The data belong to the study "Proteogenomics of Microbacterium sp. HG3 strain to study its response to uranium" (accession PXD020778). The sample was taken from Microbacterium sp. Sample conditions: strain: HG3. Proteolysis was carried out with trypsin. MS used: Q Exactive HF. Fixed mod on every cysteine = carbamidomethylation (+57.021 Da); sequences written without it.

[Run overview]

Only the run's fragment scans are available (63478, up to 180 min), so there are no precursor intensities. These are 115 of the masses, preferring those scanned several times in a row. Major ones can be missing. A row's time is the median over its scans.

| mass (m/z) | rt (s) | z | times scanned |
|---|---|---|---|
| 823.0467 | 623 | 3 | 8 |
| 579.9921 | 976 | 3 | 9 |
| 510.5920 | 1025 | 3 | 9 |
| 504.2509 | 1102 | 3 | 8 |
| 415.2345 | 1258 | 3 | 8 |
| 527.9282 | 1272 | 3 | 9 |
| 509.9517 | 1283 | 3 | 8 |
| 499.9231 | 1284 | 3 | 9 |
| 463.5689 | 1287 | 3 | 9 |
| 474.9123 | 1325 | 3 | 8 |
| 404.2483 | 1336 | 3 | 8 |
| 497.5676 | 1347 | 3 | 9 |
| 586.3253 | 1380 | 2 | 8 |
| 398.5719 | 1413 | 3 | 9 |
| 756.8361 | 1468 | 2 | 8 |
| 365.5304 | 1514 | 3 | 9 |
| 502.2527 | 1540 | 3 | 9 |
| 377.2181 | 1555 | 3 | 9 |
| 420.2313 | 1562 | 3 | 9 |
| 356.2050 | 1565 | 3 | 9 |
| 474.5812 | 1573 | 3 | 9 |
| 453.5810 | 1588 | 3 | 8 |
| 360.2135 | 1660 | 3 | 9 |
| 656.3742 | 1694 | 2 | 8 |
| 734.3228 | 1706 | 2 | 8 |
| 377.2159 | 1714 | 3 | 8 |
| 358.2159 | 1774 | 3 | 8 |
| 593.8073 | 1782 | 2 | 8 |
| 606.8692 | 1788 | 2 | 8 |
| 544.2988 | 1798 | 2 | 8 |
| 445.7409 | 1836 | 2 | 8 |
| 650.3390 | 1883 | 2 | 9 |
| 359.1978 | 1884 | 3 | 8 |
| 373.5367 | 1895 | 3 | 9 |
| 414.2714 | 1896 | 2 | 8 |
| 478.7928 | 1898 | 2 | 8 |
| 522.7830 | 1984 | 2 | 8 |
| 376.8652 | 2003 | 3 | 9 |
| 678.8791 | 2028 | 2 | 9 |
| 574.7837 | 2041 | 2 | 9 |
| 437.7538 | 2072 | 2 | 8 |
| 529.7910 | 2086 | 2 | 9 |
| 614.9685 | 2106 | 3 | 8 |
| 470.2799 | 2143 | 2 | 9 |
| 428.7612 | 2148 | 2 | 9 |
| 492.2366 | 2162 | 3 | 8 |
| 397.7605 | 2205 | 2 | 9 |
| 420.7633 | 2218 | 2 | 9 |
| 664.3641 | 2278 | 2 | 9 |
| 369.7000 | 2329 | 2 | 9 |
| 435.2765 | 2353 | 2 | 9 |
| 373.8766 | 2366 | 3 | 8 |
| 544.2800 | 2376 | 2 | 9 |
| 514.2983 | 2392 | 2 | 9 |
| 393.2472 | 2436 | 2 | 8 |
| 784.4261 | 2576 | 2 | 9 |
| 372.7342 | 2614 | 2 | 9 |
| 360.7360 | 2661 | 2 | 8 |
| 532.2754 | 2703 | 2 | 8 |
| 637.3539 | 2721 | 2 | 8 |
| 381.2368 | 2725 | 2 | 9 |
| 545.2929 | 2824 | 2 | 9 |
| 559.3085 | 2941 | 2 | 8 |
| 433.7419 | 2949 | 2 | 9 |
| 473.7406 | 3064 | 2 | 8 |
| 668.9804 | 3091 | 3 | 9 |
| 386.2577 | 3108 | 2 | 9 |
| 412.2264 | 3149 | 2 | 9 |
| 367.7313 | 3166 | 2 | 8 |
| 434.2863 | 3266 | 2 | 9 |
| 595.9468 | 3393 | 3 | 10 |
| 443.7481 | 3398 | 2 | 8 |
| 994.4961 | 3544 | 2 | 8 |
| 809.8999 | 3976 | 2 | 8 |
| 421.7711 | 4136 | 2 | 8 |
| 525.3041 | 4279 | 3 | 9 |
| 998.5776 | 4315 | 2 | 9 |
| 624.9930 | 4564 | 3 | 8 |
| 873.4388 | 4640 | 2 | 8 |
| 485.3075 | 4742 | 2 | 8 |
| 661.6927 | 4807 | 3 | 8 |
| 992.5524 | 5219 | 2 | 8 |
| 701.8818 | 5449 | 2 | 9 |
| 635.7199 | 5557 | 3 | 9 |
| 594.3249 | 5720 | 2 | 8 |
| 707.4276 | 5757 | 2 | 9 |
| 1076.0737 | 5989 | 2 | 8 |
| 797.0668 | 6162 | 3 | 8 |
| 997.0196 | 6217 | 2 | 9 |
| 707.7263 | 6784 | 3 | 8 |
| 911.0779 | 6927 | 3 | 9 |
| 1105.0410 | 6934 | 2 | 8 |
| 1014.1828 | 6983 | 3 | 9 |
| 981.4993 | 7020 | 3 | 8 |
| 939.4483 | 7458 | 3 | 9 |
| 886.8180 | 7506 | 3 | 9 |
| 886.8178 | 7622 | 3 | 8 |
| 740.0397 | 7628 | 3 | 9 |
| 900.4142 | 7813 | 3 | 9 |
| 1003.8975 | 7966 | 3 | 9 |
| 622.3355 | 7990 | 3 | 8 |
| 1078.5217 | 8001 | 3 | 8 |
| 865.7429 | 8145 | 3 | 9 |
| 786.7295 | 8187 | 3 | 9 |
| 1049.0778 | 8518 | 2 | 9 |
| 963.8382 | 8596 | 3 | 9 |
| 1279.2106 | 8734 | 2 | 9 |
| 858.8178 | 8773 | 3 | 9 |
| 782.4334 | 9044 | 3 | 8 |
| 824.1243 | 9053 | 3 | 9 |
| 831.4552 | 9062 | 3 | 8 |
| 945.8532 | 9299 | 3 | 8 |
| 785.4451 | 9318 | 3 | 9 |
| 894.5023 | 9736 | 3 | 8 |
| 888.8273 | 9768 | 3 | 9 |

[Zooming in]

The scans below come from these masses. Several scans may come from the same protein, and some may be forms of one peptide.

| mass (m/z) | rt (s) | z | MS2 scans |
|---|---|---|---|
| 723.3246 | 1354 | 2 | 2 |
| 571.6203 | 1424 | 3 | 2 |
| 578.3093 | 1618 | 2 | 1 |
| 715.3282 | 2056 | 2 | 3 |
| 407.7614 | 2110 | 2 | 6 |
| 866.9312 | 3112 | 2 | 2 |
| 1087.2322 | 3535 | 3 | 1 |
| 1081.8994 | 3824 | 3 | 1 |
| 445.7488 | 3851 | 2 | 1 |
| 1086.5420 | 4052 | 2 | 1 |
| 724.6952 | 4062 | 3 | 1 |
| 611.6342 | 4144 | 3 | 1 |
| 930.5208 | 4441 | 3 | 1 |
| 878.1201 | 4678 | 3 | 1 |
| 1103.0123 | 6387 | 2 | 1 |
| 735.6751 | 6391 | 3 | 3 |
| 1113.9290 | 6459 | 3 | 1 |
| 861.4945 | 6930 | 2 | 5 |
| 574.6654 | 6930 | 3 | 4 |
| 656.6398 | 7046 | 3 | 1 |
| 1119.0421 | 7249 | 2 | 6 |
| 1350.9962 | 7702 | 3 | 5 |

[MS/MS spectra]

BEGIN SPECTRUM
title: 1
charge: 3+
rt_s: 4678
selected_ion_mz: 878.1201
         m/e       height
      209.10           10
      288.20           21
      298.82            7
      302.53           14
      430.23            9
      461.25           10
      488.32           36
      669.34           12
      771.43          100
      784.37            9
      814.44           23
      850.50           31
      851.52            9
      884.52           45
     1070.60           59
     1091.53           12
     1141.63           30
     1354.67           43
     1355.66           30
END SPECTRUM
Candidate peptides:
1) RPVVAVLDTGCGEHAWLPADIVTR - probable, 90%
Marked peaks: internal HA at 209.10 | y4 at 488.32 | y7 at 771.43 | b8 at 850.50 | y8 at 884.52 | y9 at 1070.60 | y10 at 1141.63 | b13 at 1354.67

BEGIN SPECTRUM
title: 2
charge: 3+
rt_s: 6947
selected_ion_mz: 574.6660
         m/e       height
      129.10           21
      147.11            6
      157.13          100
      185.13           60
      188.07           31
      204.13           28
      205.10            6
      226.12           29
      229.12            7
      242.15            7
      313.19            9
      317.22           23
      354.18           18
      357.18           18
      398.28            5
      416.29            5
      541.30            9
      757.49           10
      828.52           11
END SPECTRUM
Candidate peptides:
1) ALAGLDPQQALEVVLGK - secure, 99%
Marked peaks: y1-H2O at 129.10 | y1 at 147.11 | a2 at 157.13 | b2 at 185.13 | y2 at 204.13 | internal PQ at 226.12 | internal LD at 229.12 | internal LAG at 242.15 | b4 at 313.19 | y3 at 317.22 | internal PQQ at 354.18 | internal AGLD at 357.18 | y4-H2O at 398.28 | y4 at 416.29 | b6 at 541.30 | y7 at 757.49 | y8 at 828.52

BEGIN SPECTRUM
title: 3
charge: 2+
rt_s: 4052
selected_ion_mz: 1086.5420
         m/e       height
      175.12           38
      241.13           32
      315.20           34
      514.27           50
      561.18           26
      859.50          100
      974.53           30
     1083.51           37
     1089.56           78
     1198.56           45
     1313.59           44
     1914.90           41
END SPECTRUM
Candidate peptides:
1) TRPWTPGTADDDLSALAGTAR - probable, 90%
Marked peaks: y1 at 175.12 | b2-NH3 at 241.13 | y9 at 859.50 | y10 at 974.53 | b10 at 1083.51 | y11 at 1089.56 | b11 at 1198.56 | b12 at 1313.59 | y19 at 1914.90

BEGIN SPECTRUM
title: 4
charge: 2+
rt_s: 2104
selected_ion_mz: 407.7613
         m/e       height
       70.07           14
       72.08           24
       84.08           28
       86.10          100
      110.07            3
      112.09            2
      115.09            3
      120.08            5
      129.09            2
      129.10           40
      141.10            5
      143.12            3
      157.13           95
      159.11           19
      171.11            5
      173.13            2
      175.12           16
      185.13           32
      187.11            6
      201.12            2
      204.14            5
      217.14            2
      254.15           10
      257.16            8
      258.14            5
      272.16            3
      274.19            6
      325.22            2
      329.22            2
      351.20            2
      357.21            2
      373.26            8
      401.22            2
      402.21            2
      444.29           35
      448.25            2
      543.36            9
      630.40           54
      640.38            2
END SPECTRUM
Candidate peptides:
1) ALSVAVVR - secure, 99%
Marked peaks: imm V at 72.08 | imm L/I at 86.10 | imm R-NH3 at 112.09 | internal VA-CO at 143.12 | a2 at 157.13 | internal SV-CO at 159.11 | internal VA at 171.11 | internal LS-CO at 173.13 | y1 at 175.12 | b2 at 185.13 | internal SV at 187.11 | internal LS at 201.12 | b3-H2O at 254.15 | y2-NH3 at 257.16 | internal SVA at 258.14 | b3 at 272.16 | y2 at 274.19 | internal SVAV at 357.21 | y3 at 373.26 | y4 at 444.29 | y5 at 543.36 | y6 at 630.40

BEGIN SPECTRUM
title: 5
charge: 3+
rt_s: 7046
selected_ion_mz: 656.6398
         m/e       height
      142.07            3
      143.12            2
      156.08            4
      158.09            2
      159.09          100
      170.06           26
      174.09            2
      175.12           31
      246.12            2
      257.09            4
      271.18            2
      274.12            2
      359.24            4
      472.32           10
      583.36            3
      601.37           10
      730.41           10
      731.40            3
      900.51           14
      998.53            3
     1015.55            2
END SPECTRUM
Candidate peptides:
1) VVYESM[Oxidation]EFDNHLELAR - uncertain, 45%
Marked peaks: y1-NH3 at 158.09 | y1 at 175.12 | y3 at 359.24 | y5-H2O at 583.36 | y5 at 601.37

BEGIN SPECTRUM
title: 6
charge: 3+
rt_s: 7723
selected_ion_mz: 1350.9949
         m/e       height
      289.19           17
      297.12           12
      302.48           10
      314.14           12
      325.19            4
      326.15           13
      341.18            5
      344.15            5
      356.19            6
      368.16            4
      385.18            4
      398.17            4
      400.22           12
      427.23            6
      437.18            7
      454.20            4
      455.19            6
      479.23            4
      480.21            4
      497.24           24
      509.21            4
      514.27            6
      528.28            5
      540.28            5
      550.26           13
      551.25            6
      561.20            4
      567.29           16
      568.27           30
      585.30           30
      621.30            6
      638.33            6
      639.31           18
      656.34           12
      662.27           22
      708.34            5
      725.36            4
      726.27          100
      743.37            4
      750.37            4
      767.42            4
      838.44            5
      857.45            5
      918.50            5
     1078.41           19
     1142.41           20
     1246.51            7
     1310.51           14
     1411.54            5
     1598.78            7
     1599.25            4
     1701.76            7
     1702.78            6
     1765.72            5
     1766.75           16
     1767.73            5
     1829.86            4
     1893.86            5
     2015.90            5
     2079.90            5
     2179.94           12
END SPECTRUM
Candidate peptides:
1) SALQNAASIAALFLTTEAVVADKPEKTPAPM[Oxidation]GDPSGGM[Oxidation]DF - probable, 90%
Marked peaks: internal QNA at 314.14 | internal DKP at 341.18 | internal NAAS at 344.15 | internal LQN at 356.19 | internal QNAA at 385.18 | b4 at 400.22 | internal ALQN at 427.23 | b5-NH3 at 497.24 | b5 at 514.27 | internal PSGGM[Oxidation]D at 561.20 | b6-H2O at 567.29 | b6-NH3 at 568.27 | b6 at 585.30 | b7-H2O at 638.33 | b7-NH3 at 639.31 | b7 at 656.34 | b8-H2O at 725.36 | y7 at 726.27 | b8 at 743.37 | b9-H2O at 838.44 | y11-CH4SO at 1078.41 | y11 at 1142.41 | y13-CH4SO at 1246.51 | y13 at 1310.51 | y14 at 1411.54 | y17 at 1765.72 | y18 at 1893.86 | y20-CH4SO at 2015.90 | y20 at 2079.90

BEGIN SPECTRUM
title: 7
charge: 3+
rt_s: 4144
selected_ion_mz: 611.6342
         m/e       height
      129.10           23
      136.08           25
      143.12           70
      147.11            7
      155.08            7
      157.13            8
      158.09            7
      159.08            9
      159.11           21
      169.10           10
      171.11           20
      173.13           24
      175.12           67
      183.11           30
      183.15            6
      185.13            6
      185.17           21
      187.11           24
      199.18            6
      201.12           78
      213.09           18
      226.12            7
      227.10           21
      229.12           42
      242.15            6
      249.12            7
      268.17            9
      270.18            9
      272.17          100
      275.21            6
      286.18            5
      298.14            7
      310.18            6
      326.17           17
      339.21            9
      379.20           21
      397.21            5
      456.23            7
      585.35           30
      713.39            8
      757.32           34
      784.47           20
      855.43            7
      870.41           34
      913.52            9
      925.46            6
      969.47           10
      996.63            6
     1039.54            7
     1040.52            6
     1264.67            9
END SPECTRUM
Candidate peptides:
1) LDSASTFAAVLGDESHGR - probable, 90%
Marked peaks: y1-NH3 at 158.09 | y1 at 175.12 | a2 at 201.12 | b2 at 229.12 | internal AAV at 242.15 | internal VLG at 270.18 | b3-H2O at 298.14 | y4 at 456.23 | y7 at 757.32 | y8 at 870.41 | y9 at 969.47 | y10 at 1040.52

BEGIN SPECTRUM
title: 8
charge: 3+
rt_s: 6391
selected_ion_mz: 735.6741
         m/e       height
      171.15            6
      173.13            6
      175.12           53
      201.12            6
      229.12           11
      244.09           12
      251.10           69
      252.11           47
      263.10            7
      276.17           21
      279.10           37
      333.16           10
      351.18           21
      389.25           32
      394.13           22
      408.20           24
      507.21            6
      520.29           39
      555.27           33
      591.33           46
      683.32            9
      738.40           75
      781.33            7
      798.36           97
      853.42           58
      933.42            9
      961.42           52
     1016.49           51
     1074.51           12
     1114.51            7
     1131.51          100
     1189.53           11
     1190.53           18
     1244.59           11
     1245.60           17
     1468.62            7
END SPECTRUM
Candidate peptides:
1) HNVGFQDYIDYDFAMLTR - secure, 99%
Marked peaks: y1 at 175.12 | internal ID-CO at 201.12 | internal ID at 229.12 | internal QD at 244.09 | internal DY-CO at 251.10 | b2 at 252.11 | internal DF at 263.10 | y2 at 276.17 | internal DY at 279.10 | b3-H2O at 333.16 | b3 at 351.18 | y3 at 389.25 | internal DYD at 394.13 | b4 at 408.20 | internal DYID at 507.21 | y4 at 520.29 | b5 at 555.27 | y5 at 591.33 | b6 at 683.32 | y6 at 738.40 | b7-NH3 at 781.33 | b7 at 798.36 | y7 at 853.42 | a8 at 933.42 | b8 at 961.42 | y8 at 1016.49 | b9 at 1074.51 | y9 at 1131.51 | b10 at 1189.53 | y10 at 1244.59 | y10 isotope at 1245.60

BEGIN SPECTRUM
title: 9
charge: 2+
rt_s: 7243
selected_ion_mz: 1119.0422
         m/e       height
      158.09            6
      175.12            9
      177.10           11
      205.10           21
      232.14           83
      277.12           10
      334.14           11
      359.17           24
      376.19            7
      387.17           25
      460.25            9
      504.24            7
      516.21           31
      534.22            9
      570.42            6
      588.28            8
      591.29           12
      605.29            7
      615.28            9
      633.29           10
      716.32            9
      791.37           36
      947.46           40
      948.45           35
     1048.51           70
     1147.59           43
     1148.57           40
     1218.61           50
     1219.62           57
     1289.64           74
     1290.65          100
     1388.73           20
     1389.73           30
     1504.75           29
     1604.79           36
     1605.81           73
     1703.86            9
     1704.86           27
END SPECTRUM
Candidate peptides:
1) EAGFEVTDVAAVTGVAEMLDGR - secure, 99%
Marked peaks: y1-NH3 at 158.09 | y1 at 175.12 | internal GF-CO at 177.10 | internal GF at 205.10 | y2 at 232.14 | internal FE at 277.12 | internal GFE at 334.14 | internal FEV at 376.19 | b4-H2O at 387.17 | y4 at 460.25 | b5-H2O at 516.21 | b5 at 534.22 | y5 at 591.29 | a6 at 605.29 | b6-H2O at 615.28 | b6 at 633.29 | b7-H2O at 716.32 | y7 at 791.37 | y9 at 947.46 | y10 at 1048.51 | y11 at 1147.59 | y12 at 1218.61 | y12 isotope at 1219.62 | y13 at 1289.64 | y13 isotope at 1290.65 | y14 at 1388.73 | y14 isotope at 1389.73 | y16 at 1604.79 | y17 at 1703.86

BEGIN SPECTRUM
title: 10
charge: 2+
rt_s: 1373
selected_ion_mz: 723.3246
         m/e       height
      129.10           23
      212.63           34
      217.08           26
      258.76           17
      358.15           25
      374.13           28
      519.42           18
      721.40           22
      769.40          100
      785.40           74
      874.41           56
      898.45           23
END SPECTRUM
Candidate peptides:
1) SESPM[Oxidation]EPAPTPMR - probable, 85%
Marked peaks: b2 at 217.08 | internal PM[Oxidation]E at 374.13 | y7 at 769.40 | y8 at 898.45

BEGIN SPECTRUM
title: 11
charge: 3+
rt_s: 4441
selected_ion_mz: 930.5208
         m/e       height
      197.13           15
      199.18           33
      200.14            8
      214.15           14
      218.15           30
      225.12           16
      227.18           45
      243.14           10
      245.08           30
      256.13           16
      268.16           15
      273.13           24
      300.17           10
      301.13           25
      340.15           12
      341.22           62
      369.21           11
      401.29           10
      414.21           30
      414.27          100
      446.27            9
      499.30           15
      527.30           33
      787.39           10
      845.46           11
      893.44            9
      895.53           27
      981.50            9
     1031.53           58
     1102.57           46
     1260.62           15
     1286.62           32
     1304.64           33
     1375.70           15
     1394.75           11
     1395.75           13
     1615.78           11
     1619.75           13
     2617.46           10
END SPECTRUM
Candidate peptides:
1) LLNWLVDVTVNKPHGAHPGVIDPVAK - probable, 90%
Marked peaks: a2 at 199.18 | y2-H2O at 200.14 | y2 at 218.15 | b2 at 227.18 | internal PVA at 268.16 | b3 at 341.22 | internal LNW at 414.21 | y4 at 414.27 | a4 at 499.30 | b4 at 527.30 | y9 at 895.53 | y14 at 1394.75 | y14 isotope at 1395.75

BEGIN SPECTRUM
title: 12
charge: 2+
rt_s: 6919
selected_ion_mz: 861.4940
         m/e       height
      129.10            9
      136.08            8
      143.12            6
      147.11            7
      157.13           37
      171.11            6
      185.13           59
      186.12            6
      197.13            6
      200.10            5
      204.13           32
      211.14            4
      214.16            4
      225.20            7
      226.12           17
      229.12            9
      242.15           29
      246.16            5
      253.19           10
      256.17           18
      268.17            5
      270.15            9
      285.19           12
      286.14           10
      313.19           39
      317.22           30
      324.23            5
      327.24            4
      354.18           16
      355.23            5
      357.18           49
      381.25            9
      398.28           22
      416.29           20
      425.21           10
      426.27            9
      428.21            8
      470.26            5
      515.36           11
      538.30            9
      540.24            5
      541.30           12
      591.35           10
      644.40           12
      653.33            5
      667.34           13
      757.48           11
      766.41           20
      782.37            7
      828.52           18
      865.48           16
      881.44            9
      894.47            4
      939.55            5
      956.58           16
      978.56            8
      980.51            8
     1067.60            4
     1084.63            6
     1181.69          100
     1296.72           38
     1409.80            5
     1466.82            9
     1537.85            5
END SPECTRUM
The same neutral mass as scan 2, in a different charge state and at about the same time. Shared peaks include that scan's b4, b6, y1, y2, y3, y4, y7 and y8.
Candidate peptides:
1) ALAGLDPQQALEVVLGK - secure, 99%
Marked peaks: y1-H2O at 129.10 | internal GL-CO at 143.12 | y1 at 147.11 | a2 at 157.13 | internal GL at 171.11 | b2 at 185.13 | y2-H2O at 186.12 | internal QA at 200.10 | y2 at 204.13 | internal PQ at 226.12 | internal LD at 229.12 | internal LAG at 242.15 | b3 at 256.17 | a4 at 285.19 | internal GLD at 286.14 | b4 at 313.19 | y3 at 317.22 | internal PQQ at 354.18 | internal LAGL at 355.23 | internal AGLD at 357.18 | y4-H2O at 398.28 | y4 at 416.29 | internal PQQA at 425.21 | b5 at 426.27 | y5 at 515.36 | internal PQQAL at 538.30 | b6 at 541.30 | y11 2+ at 591.35 | y6 at 644.40 | internal PQQALE at 667.34 | y7 at 757.48 | b8 at 766.41 | y8 at 828.52 | b9 at 894.47 | y9-NH3 at 939.55 | y9 at 956.58 | y10-NH3 at 1067.60 | y10 at 1084.63 | y11 at 1181.69 | y12 at 1296.72 | y13 at 1409.80 | y14 at 1466.82 | y15 at 1537.85

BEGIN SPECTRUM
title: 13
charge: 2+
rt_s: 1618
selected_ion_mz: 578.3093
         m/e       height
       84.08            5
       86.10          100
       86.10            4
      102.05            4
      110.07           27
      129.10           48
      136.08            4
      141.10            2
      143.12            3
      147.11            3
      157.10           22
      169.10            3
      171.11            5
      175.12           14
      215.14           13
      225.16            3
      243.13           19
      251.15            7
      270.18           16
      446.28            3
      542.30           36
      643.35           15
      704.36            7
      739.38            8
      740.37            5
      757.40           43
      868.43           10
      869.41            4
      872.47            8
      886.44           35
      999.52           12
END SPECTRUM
Candidate peptides:
1) GVLENTPNGVR - secure, 99%
Marked peaks: imm L/I at 86.10 | imm E at 102.05 | a2 at 129.10 | b2 at 157.10 | y1 at 175.12 | internal LE-CO at 215.14 | internal LE at 243.13 | b3 at 270.18 | y5 at 542.30 | y6 at 643.35 | y7-H2O at 739.38 | y7-NH3 at 740.37 | y7 at 757.40 | y8-H2O at 868.43 | y8-NH3 at 869.41 | y8 at 886.44 | y9 at 999.52

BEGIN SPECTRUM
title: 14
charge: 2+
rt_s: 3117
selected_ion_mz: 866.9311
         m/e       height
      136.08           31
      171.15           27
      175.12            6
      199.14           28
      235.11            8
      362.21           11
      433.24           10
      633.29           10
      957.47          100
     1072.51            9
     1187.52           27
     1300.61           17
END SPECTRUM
Candidate peptides:
1) VVYALDDPGAVSGGGAER - probable, 90%
Marked peaks: imm Y at 136.08 | a2 at 171.15 | y1 at 175.12 | b2 at 199.14 | internal YA at 235.11 | b3 at 362.21 | b4 at 433.24 | y7 at 633.29 | y11 at 957.47 | y12 at 1072.51 | y13 at 1187.52 | y14 at 1300.61

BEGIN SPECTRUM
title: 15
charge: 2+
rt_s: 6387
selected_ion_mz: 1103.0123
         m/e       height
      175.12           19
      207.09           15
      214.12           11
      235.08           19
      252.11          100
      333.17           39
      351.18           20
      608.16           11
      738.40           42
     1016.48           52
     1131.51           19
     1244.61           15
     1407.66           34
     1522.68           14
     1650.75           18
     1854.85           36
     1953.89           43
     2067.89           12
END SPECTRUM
The same neutral mass as scan 8, in a different charge state and at about the same time. Recurring here: scan 8's b2, b3, y1, y6, y8, y9 and y10.
Candidate peptides:
1) HNVGFQDYIDYDFAMLTR - probable, 90%
2) NHVGFQDYIDYDFAMLTR - outside chance, 5%
The order of two neighbouring residues is in doubt.
Marked peaks for the leading candidate: y1 at 175.12 | internal NV at 214.12 | b2-NH3 at 235.08 | b2 at 252.11 | b3-H2O at 333.17 | b3 at 351.18 | y6 at 738.40 | y8 at 1016.48 | y9 at 1131.51 | y10 at 1244.61 | y11 at 1407.66 | y12 at 1522.68 | y13 at 1650.75 | y15 at 1854.85 | y16 at 1953.89

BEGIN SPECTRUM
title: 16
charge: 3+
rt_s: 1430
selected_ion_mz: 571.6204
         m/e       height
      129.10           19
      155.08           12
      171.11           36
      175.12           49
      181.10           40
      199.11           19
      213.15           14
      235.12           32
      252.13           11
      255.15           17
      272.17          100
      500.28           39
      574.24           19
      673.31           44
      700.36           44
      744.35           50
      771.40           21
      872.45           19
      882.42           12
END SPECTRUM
Candidate peptides:
1) KSGDDAVAPTAEAVEPR - secure, 99%
Marked peaks: internal AV at 171.11 | y1 at 175.12 | b2-NH3 at 199.11 | b3-H2O at 255.15 | y2 at 272.17 | y4 at 500.28 | b6 at 574.24 | b7 at 673.31 | y6 at 700.36 | b8 at 744.35 | y7 at 771.40 | y8 at 872.45

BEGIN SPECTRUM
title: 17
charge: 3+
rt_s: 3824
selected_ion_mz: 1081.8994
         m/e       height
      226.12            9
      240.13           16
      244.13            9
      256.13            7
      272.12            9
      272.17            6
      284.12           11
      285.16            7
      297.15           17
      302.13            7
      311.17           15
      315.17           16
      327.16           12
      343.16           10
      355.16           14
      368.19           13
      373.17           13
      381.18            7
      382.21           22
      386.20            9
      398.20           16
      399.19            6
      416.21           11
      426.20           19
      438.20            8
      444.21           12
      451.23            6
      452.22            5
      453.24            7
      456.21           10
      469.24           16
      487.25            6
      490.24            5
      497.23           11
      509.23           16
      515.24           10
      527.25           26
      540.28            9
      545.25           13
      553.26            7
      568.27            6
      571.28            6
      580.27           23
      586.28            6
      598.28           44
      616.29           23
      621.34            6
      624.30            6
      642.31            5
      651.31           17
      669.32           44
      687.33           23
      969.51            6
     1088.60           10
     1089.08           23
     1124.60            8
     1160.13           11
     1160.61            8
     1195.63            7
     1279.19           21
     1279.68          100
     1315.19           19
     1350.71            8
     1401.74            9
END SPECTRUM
Candidate peptides:
1) AAETATAAPAAAAPAAPAPLEVSPLRGTTQPMSR - uncertain, 60%
Marked peaks: internal AAP at 240.13 | a3 at 244.13 | b3 at 272.12 | internal AET-H2O at 284.12 | internal AAAA at 285.16 | internal AET at 302.13 | internal AAPA at 311.17 | internal ATAA at 315.17 | internal TQP at 327.16 | b4-H2O at 355.16 | b4 at 373.17 | internal PAAAA at 382.21 | a5 at 416.21 | b5-H2O at 426.20 | b5 at 444.21 | y4 at 490.24 | b6-H2O at 527.25 | b6 at 545.25 | b7-H2O at 598.28 | b7 at 616.29 | b8-H2O at 669.32 | b8 at 687.33 | y26 2+ at 1279.19

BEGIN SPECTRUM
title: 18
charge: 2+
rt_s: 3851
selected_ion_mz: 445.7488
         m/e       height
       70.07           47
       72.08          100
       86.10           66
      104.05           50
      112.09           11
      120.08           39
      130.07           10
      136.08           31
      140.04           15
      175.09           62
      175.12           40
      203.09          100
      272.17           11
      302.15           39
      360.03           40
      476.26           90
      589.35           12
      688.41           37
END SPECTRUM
Candidate peptides:
1) MAVLPFGR - secure, 99%
Marked peaks: imm P at 70.07 | imm V at 72.08 | imm L/I at 86.10 | imm M at 104.05 | imm R-NH3 at 112.09 | imm F at 120.08 | a2 at 175.09 | y1 at 175.12 | b2 at 203.09 | b3 at 302.15 | y4 at 476.26 | y5 at 589.35 | y6 at 688.41

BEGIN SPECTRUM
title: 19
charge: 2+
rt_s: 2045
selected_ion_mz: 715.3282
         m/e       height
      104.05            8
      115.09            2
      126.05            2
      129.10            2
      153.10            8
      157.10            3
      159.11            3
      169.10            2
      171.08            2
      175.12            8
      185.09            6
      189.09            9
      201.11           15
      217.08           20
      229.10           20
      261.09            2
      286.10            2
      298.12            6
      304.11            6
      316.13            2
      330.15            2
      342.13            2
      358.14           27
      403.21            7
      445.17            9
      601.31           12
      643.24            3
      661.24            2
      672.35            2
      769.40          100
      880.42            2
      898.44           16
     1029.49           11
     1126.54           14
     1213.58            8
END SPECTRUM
Relative to scan 10, this peptide measures about 15.99 Da lighter. Shared peaks include scan 10's b2, y7 and y8.
Candidate peptides:
1) SESPMEPAPTPMR - secure, 99%
Marked peaks: imm M at 104.05 | internal SP-CO at 157.10 | internal PA at 169.10 | y1 at 175.12 | internal SP at 185.09 | a2 at 189.09 | internal PM-CO at 201.11 | b2 at 217.08 | internal PM at 229.10 | internal ME at 261.09 | b3-H2O at 286.10 | internal SPM-H2O at 298.12 | b3 at 304.11 | internal SPM at 316.13 | internal TPM at 330.15 | internal PME at 358.14 | y3 at 403.21 | internal ESPM at 445.17 | y5 at 601.31 | b6-H2O at 643.24 | b6 at 661.24 | y6 at 672.35 | y7 at 769.40 | y8 at 898.44 | y9 at 1029.49 | y10 at 1126.54 | y11 at 1213.58

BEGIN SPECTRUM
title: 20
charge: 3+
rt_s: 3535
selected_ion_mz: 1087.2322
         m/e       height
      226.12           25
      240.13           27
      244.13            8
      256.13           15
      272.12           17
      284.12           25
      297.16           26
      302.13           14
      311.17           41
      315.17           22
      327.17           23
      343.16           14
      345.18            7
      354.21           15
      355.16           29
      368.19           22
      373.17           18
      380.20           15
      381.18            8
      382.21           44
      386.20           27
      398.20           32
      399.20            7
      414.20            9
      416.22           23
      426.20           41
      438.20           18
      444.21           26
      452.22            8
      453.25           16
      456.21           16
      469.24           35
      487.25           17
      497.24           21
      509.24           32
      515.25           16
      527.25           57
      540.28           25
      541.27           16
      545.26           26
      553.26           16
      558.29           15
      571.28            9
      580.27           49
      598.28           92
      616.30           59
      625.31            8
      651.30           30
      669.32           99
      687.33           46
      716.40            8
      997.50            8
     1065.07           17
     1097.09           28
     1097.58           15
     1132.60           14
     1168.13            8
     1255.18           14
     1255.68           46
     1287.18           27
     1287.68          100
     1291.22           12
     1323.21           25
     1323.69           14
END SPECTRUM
Candidate peptides:
1) AAETATAAPAAAAPAAPAPLEVSPLRGTTQPM[Oxidation]SR - uncertain, 60%
Marked peaks: internal AAP at 240.13 | a3 at 244.13 | b3 at 272.12 | internal AET-H2O at 284.12 | internal AET at 302.13 | internal AAPA at 311.17 | internal ATAA at 315.17 | internal TQP at 327.17 | a4 at 345.18 | b4-H2O at 355.16 | b4 at 373.17 | internal PAAAA at 382.21 | a5 at 416.22 | b5-H2O at 426.20 | y8-H2O 2+ at 438.20 | b5 at 444.21 | b6-H2O at 527.25 | b6 at 545.26 | b7-H2O at 598.28 | b7 at 616.30 | b8-H2O at 669.32 | b8 at 687.33 | b12 at 997.50 | y26-CH4SO 2+ at 1255.18 | y26 2+ at 1287.18

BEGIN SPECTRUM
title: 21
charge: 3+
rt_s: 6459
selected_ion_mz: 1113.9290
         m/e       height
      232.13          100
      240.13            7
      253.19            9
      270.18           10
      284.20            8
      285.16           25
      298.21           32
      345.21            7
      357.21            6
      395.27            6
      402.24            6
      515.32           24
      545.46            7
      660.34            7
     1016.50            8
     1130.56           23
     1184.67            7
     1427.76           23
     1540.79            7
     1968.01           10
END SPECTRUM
Candidate peptides:
1) ALIPTFGEKLNENPELAEKSTEATAAVLGINV - probable, 90%
Marked peaks: y2 at 232.13 | internal VLG at 270.18 | internal AVL at 284.20 | internal GIN at 285.16 | b3 at 298.21 | y3 at 345.21 | b4 at 395.27 | y4 at 402.24 | y5 at 515.32 | internal PTFGEK at 660.34 | b11 at 1184.67 | b13 at 1427.76

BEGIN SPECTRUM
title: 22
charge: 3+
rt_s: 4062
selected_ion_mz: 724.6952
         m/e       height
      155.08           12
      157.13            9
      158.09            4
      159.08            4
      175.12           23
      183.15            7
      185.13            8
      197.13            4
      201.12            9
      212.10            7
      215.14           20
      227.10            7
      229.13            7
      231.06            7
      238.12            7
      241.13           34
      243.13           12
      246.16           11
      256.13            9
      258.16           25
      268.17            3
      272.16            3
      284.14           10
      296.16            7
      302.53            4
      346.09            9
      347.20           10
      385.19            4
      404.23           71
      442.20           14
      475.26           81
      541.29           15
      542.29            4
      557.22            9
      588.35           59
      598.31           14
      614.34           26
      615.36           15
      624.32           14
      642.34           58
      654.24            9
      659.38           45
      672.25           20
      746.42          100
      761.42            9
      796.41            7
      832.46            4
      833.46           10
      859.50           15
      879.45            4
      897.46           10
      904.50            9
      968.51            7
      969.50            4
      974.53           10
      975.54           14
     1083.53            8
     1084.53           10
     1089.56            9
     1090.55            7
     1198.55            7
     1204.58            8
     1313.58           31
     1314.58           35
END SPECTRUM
The same neutral mass as scan 3, in a different charge state and at about the same time. Recurring here: scan 3's b10, b11, b12, y1, y9, y10 and y11.
Candidate peptides:
1) TRPWTPGTADDDLSALAGTAR - secure, 99%
Marked peaks: internal PG at 155.08 | internal AL-CO at 157.13 | y1-NH3 at 158.09 | internal GT at 159.08 | y1 at 175.12 | internal AL at 185.13 | internal LS at 201.12 | y2-NH3 at 229.13 | internal DD at 231.06 | internal TPG-H2O at 238.12 | b2-NH3 at 241.13 | y2 at 246.16 | internal TPG at 256.13 | b2 at 258.16 | internal LSA at 272.16 | internal PW at 284.14 | internal DDD at 346.09 | internal PWT at 385.19 | y4 at 404.23 | internal PGTAD at 442.20 | y5 at 475.26 | b4 at 541.29 | internal PGTADD at 557.22 | y6 at 588.35 | a5 at 614.34 | b5-H2O at 624.32 | b5 at 642.34 | y7 at 659.38 | y8 at 746.42 | b7 at 796.41 | y9 at 859.50 | b8-H2O at 879.45 | b8 at 897.46 | b9 at 968.51 | y10 at 974.53 | b10 at 1083.53 | b10 isotope at 1084.53 | y11 at 1089.56 | b11 at 1198.55 | y12 at 1204.58 | b12 at 1313.58 | b12 isotope at 1314.58

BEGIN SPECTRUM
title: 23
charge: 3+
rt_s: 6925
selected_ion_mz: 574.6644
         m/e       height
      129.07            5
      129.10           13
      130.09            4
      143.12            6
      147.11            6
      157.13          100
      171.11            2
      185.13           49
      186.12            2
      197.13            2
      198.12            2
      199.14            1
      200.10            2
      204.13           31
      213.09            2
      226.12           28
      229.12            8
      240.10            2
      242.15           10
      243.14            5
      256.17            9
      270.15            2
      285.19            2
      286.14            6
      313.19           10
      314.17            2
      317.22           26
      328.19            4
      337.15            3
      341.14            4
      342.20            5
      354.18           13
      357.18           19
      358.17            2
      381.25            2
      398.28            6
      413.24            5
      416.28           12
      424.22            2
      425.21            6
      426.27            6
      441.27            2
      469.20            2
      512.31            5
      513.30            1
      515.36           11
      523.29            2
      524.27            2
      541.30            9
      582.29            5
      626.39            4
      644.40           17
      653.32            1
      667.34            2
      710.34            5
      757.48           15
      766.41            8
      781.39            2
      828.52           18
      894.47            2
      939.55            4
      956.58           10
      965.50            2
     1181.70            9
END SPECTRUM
Same neutral mass as scan 12, in a different charge state and at about the same time. Shared peaks include that scan's y3, y4, y5, y6, y7, y8, y9 and y11.
Candidate peptides:
1) ALAGLDPQQALEVVLGK - secure, 99%
Marked peaks: internal AG at 129.07 | y1-H2O at 129.10 | y1-NH3 at 130.09 | internal GL-CO at 143.12 | y1 at 147.11 | a2 at 157.13 | internal GL at 171.11 | b2 at 185.13 | y2-H2O at 186.12 | internal PQ-CO at 198.12 | internal VV at 199.14 | internal QA at 200.10 | y2 at 204.13 | internal DP at 213.09 | internal PQ at 226.12 | internal LD at 229.12 | internal LAG at 242.15 | internal LE at 243.14 | b3 at 256.17 | a4 at 285.19 | internal GLD at 286.14 | b4 at 313.19 | internal ALE at 314.17 | y3 at 317.22 | internal EVV at 328.19 | internal DPQ at 341.14 | internal LEV at 342.20 | internal PQQ at 354.18 | internal AGLD at 357.18 | y4-H2O at 398.28 | internal ALEV at 413.24 | y4 at 416.28 | internal PQQA at 425.21 | b5 at 426.27 | internal LEVV at 441.27 | internal DPQQ at 469.20 | a6 at 513.30 | y5 at 515.36 | b6-H2O at 523.29 | b6 at 541.30 | y6-H2O at 626.39 | y6 at 644.40 | internal PQQALE at 667.34 | y7 at 757.48 | b8 at 766.41 | y8 at 828.52 | b9 at 894.47 | y9-NH3 at 939.55 | y9 at 956.58 | b10 at 965.50 | y11 at 1181.70

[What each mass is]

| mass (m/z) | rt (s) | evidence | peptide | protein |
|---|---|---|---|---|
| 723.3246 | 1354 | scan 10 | SESPM[Oxidation]EPAPTPMR | - |
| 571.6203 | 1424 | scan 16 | KSGDDAVAPTAEAVEPR | - |
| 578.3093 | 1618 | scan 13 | GVLENTPNGVR | - |
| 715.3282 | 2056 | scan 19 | SESPMEPAPTPMR | - |
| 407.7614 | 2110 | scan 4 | ALSVAVVR | - |
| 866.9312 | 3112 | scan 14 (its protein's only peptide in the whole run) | VVYALDDPGAVSGGGAER | ribD (rests on one peptide) |
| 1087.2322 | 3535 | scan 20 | AAETATAAPAAAAPAAPAPLEVSPLRGTTQPM[Oxidation]SR (uncertain) | - |
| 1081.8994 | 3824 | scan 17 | AAETATAAPAAAAPAAPAPLEVSPLRGTTQPMSR (uncertain) | - |
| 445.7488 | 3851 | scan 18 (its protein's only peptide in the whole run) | MAVLPFGR | pstC (rests on one peptide) |
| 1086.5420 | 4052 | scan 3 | TRPWTPGTADDDLSALAGTAR | - |
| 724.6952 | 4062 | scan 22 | TRPWTPGTADDDLSALAGTAR | - |
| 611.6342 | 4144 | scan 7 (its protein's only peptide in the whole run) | LDSASTFAAVLGDESHGR | Glycoside hydrolase family 15 protein (A0AAJ6ANQ1) (rests on one peptide) |
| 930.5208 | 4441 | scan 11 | LLNWLVDVTVNKPHGAHPGVIDPVAK | - |
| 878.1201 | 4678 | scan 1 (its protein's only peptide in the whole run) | RPVVAVLDTGCGEHAWLPADIVTR | S8/S53 family peptidase (A0AAJ6ANI8) (rests on one peptide) |
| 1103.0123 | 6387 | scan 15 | HNVGFQDYIDYDFAMLTR | - |
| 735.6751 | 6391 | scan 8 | HNVGFQDYIDYDFAMLTR | - |
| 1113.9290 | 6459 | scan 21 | ALIPTFGEKLNENPELAEKSTEATAAVLGINV | - |
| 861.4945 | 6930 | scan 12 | ALAGLDPQQALEVVLGK | - |
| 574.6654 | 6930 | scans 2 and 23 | ALAGLDPQQALEVVLGK | - |
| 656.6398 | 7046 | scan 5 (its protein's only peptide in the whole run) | VVYESM[Oxidation]EFDNHLELAR (only a guess) | LysR family transcriptional regulator (A0A147EWL1), if the peptide is right (rests on one peptide) |
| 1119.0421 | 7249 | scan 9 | EAGFEVTDVAAVTGVAEMLDGR | - |
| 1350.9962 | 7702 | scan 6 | SALQNAASIAALFLTTEAVVADKPEKTPAPM[Oxidation]GDPSGGM[Oxidation]DF | - |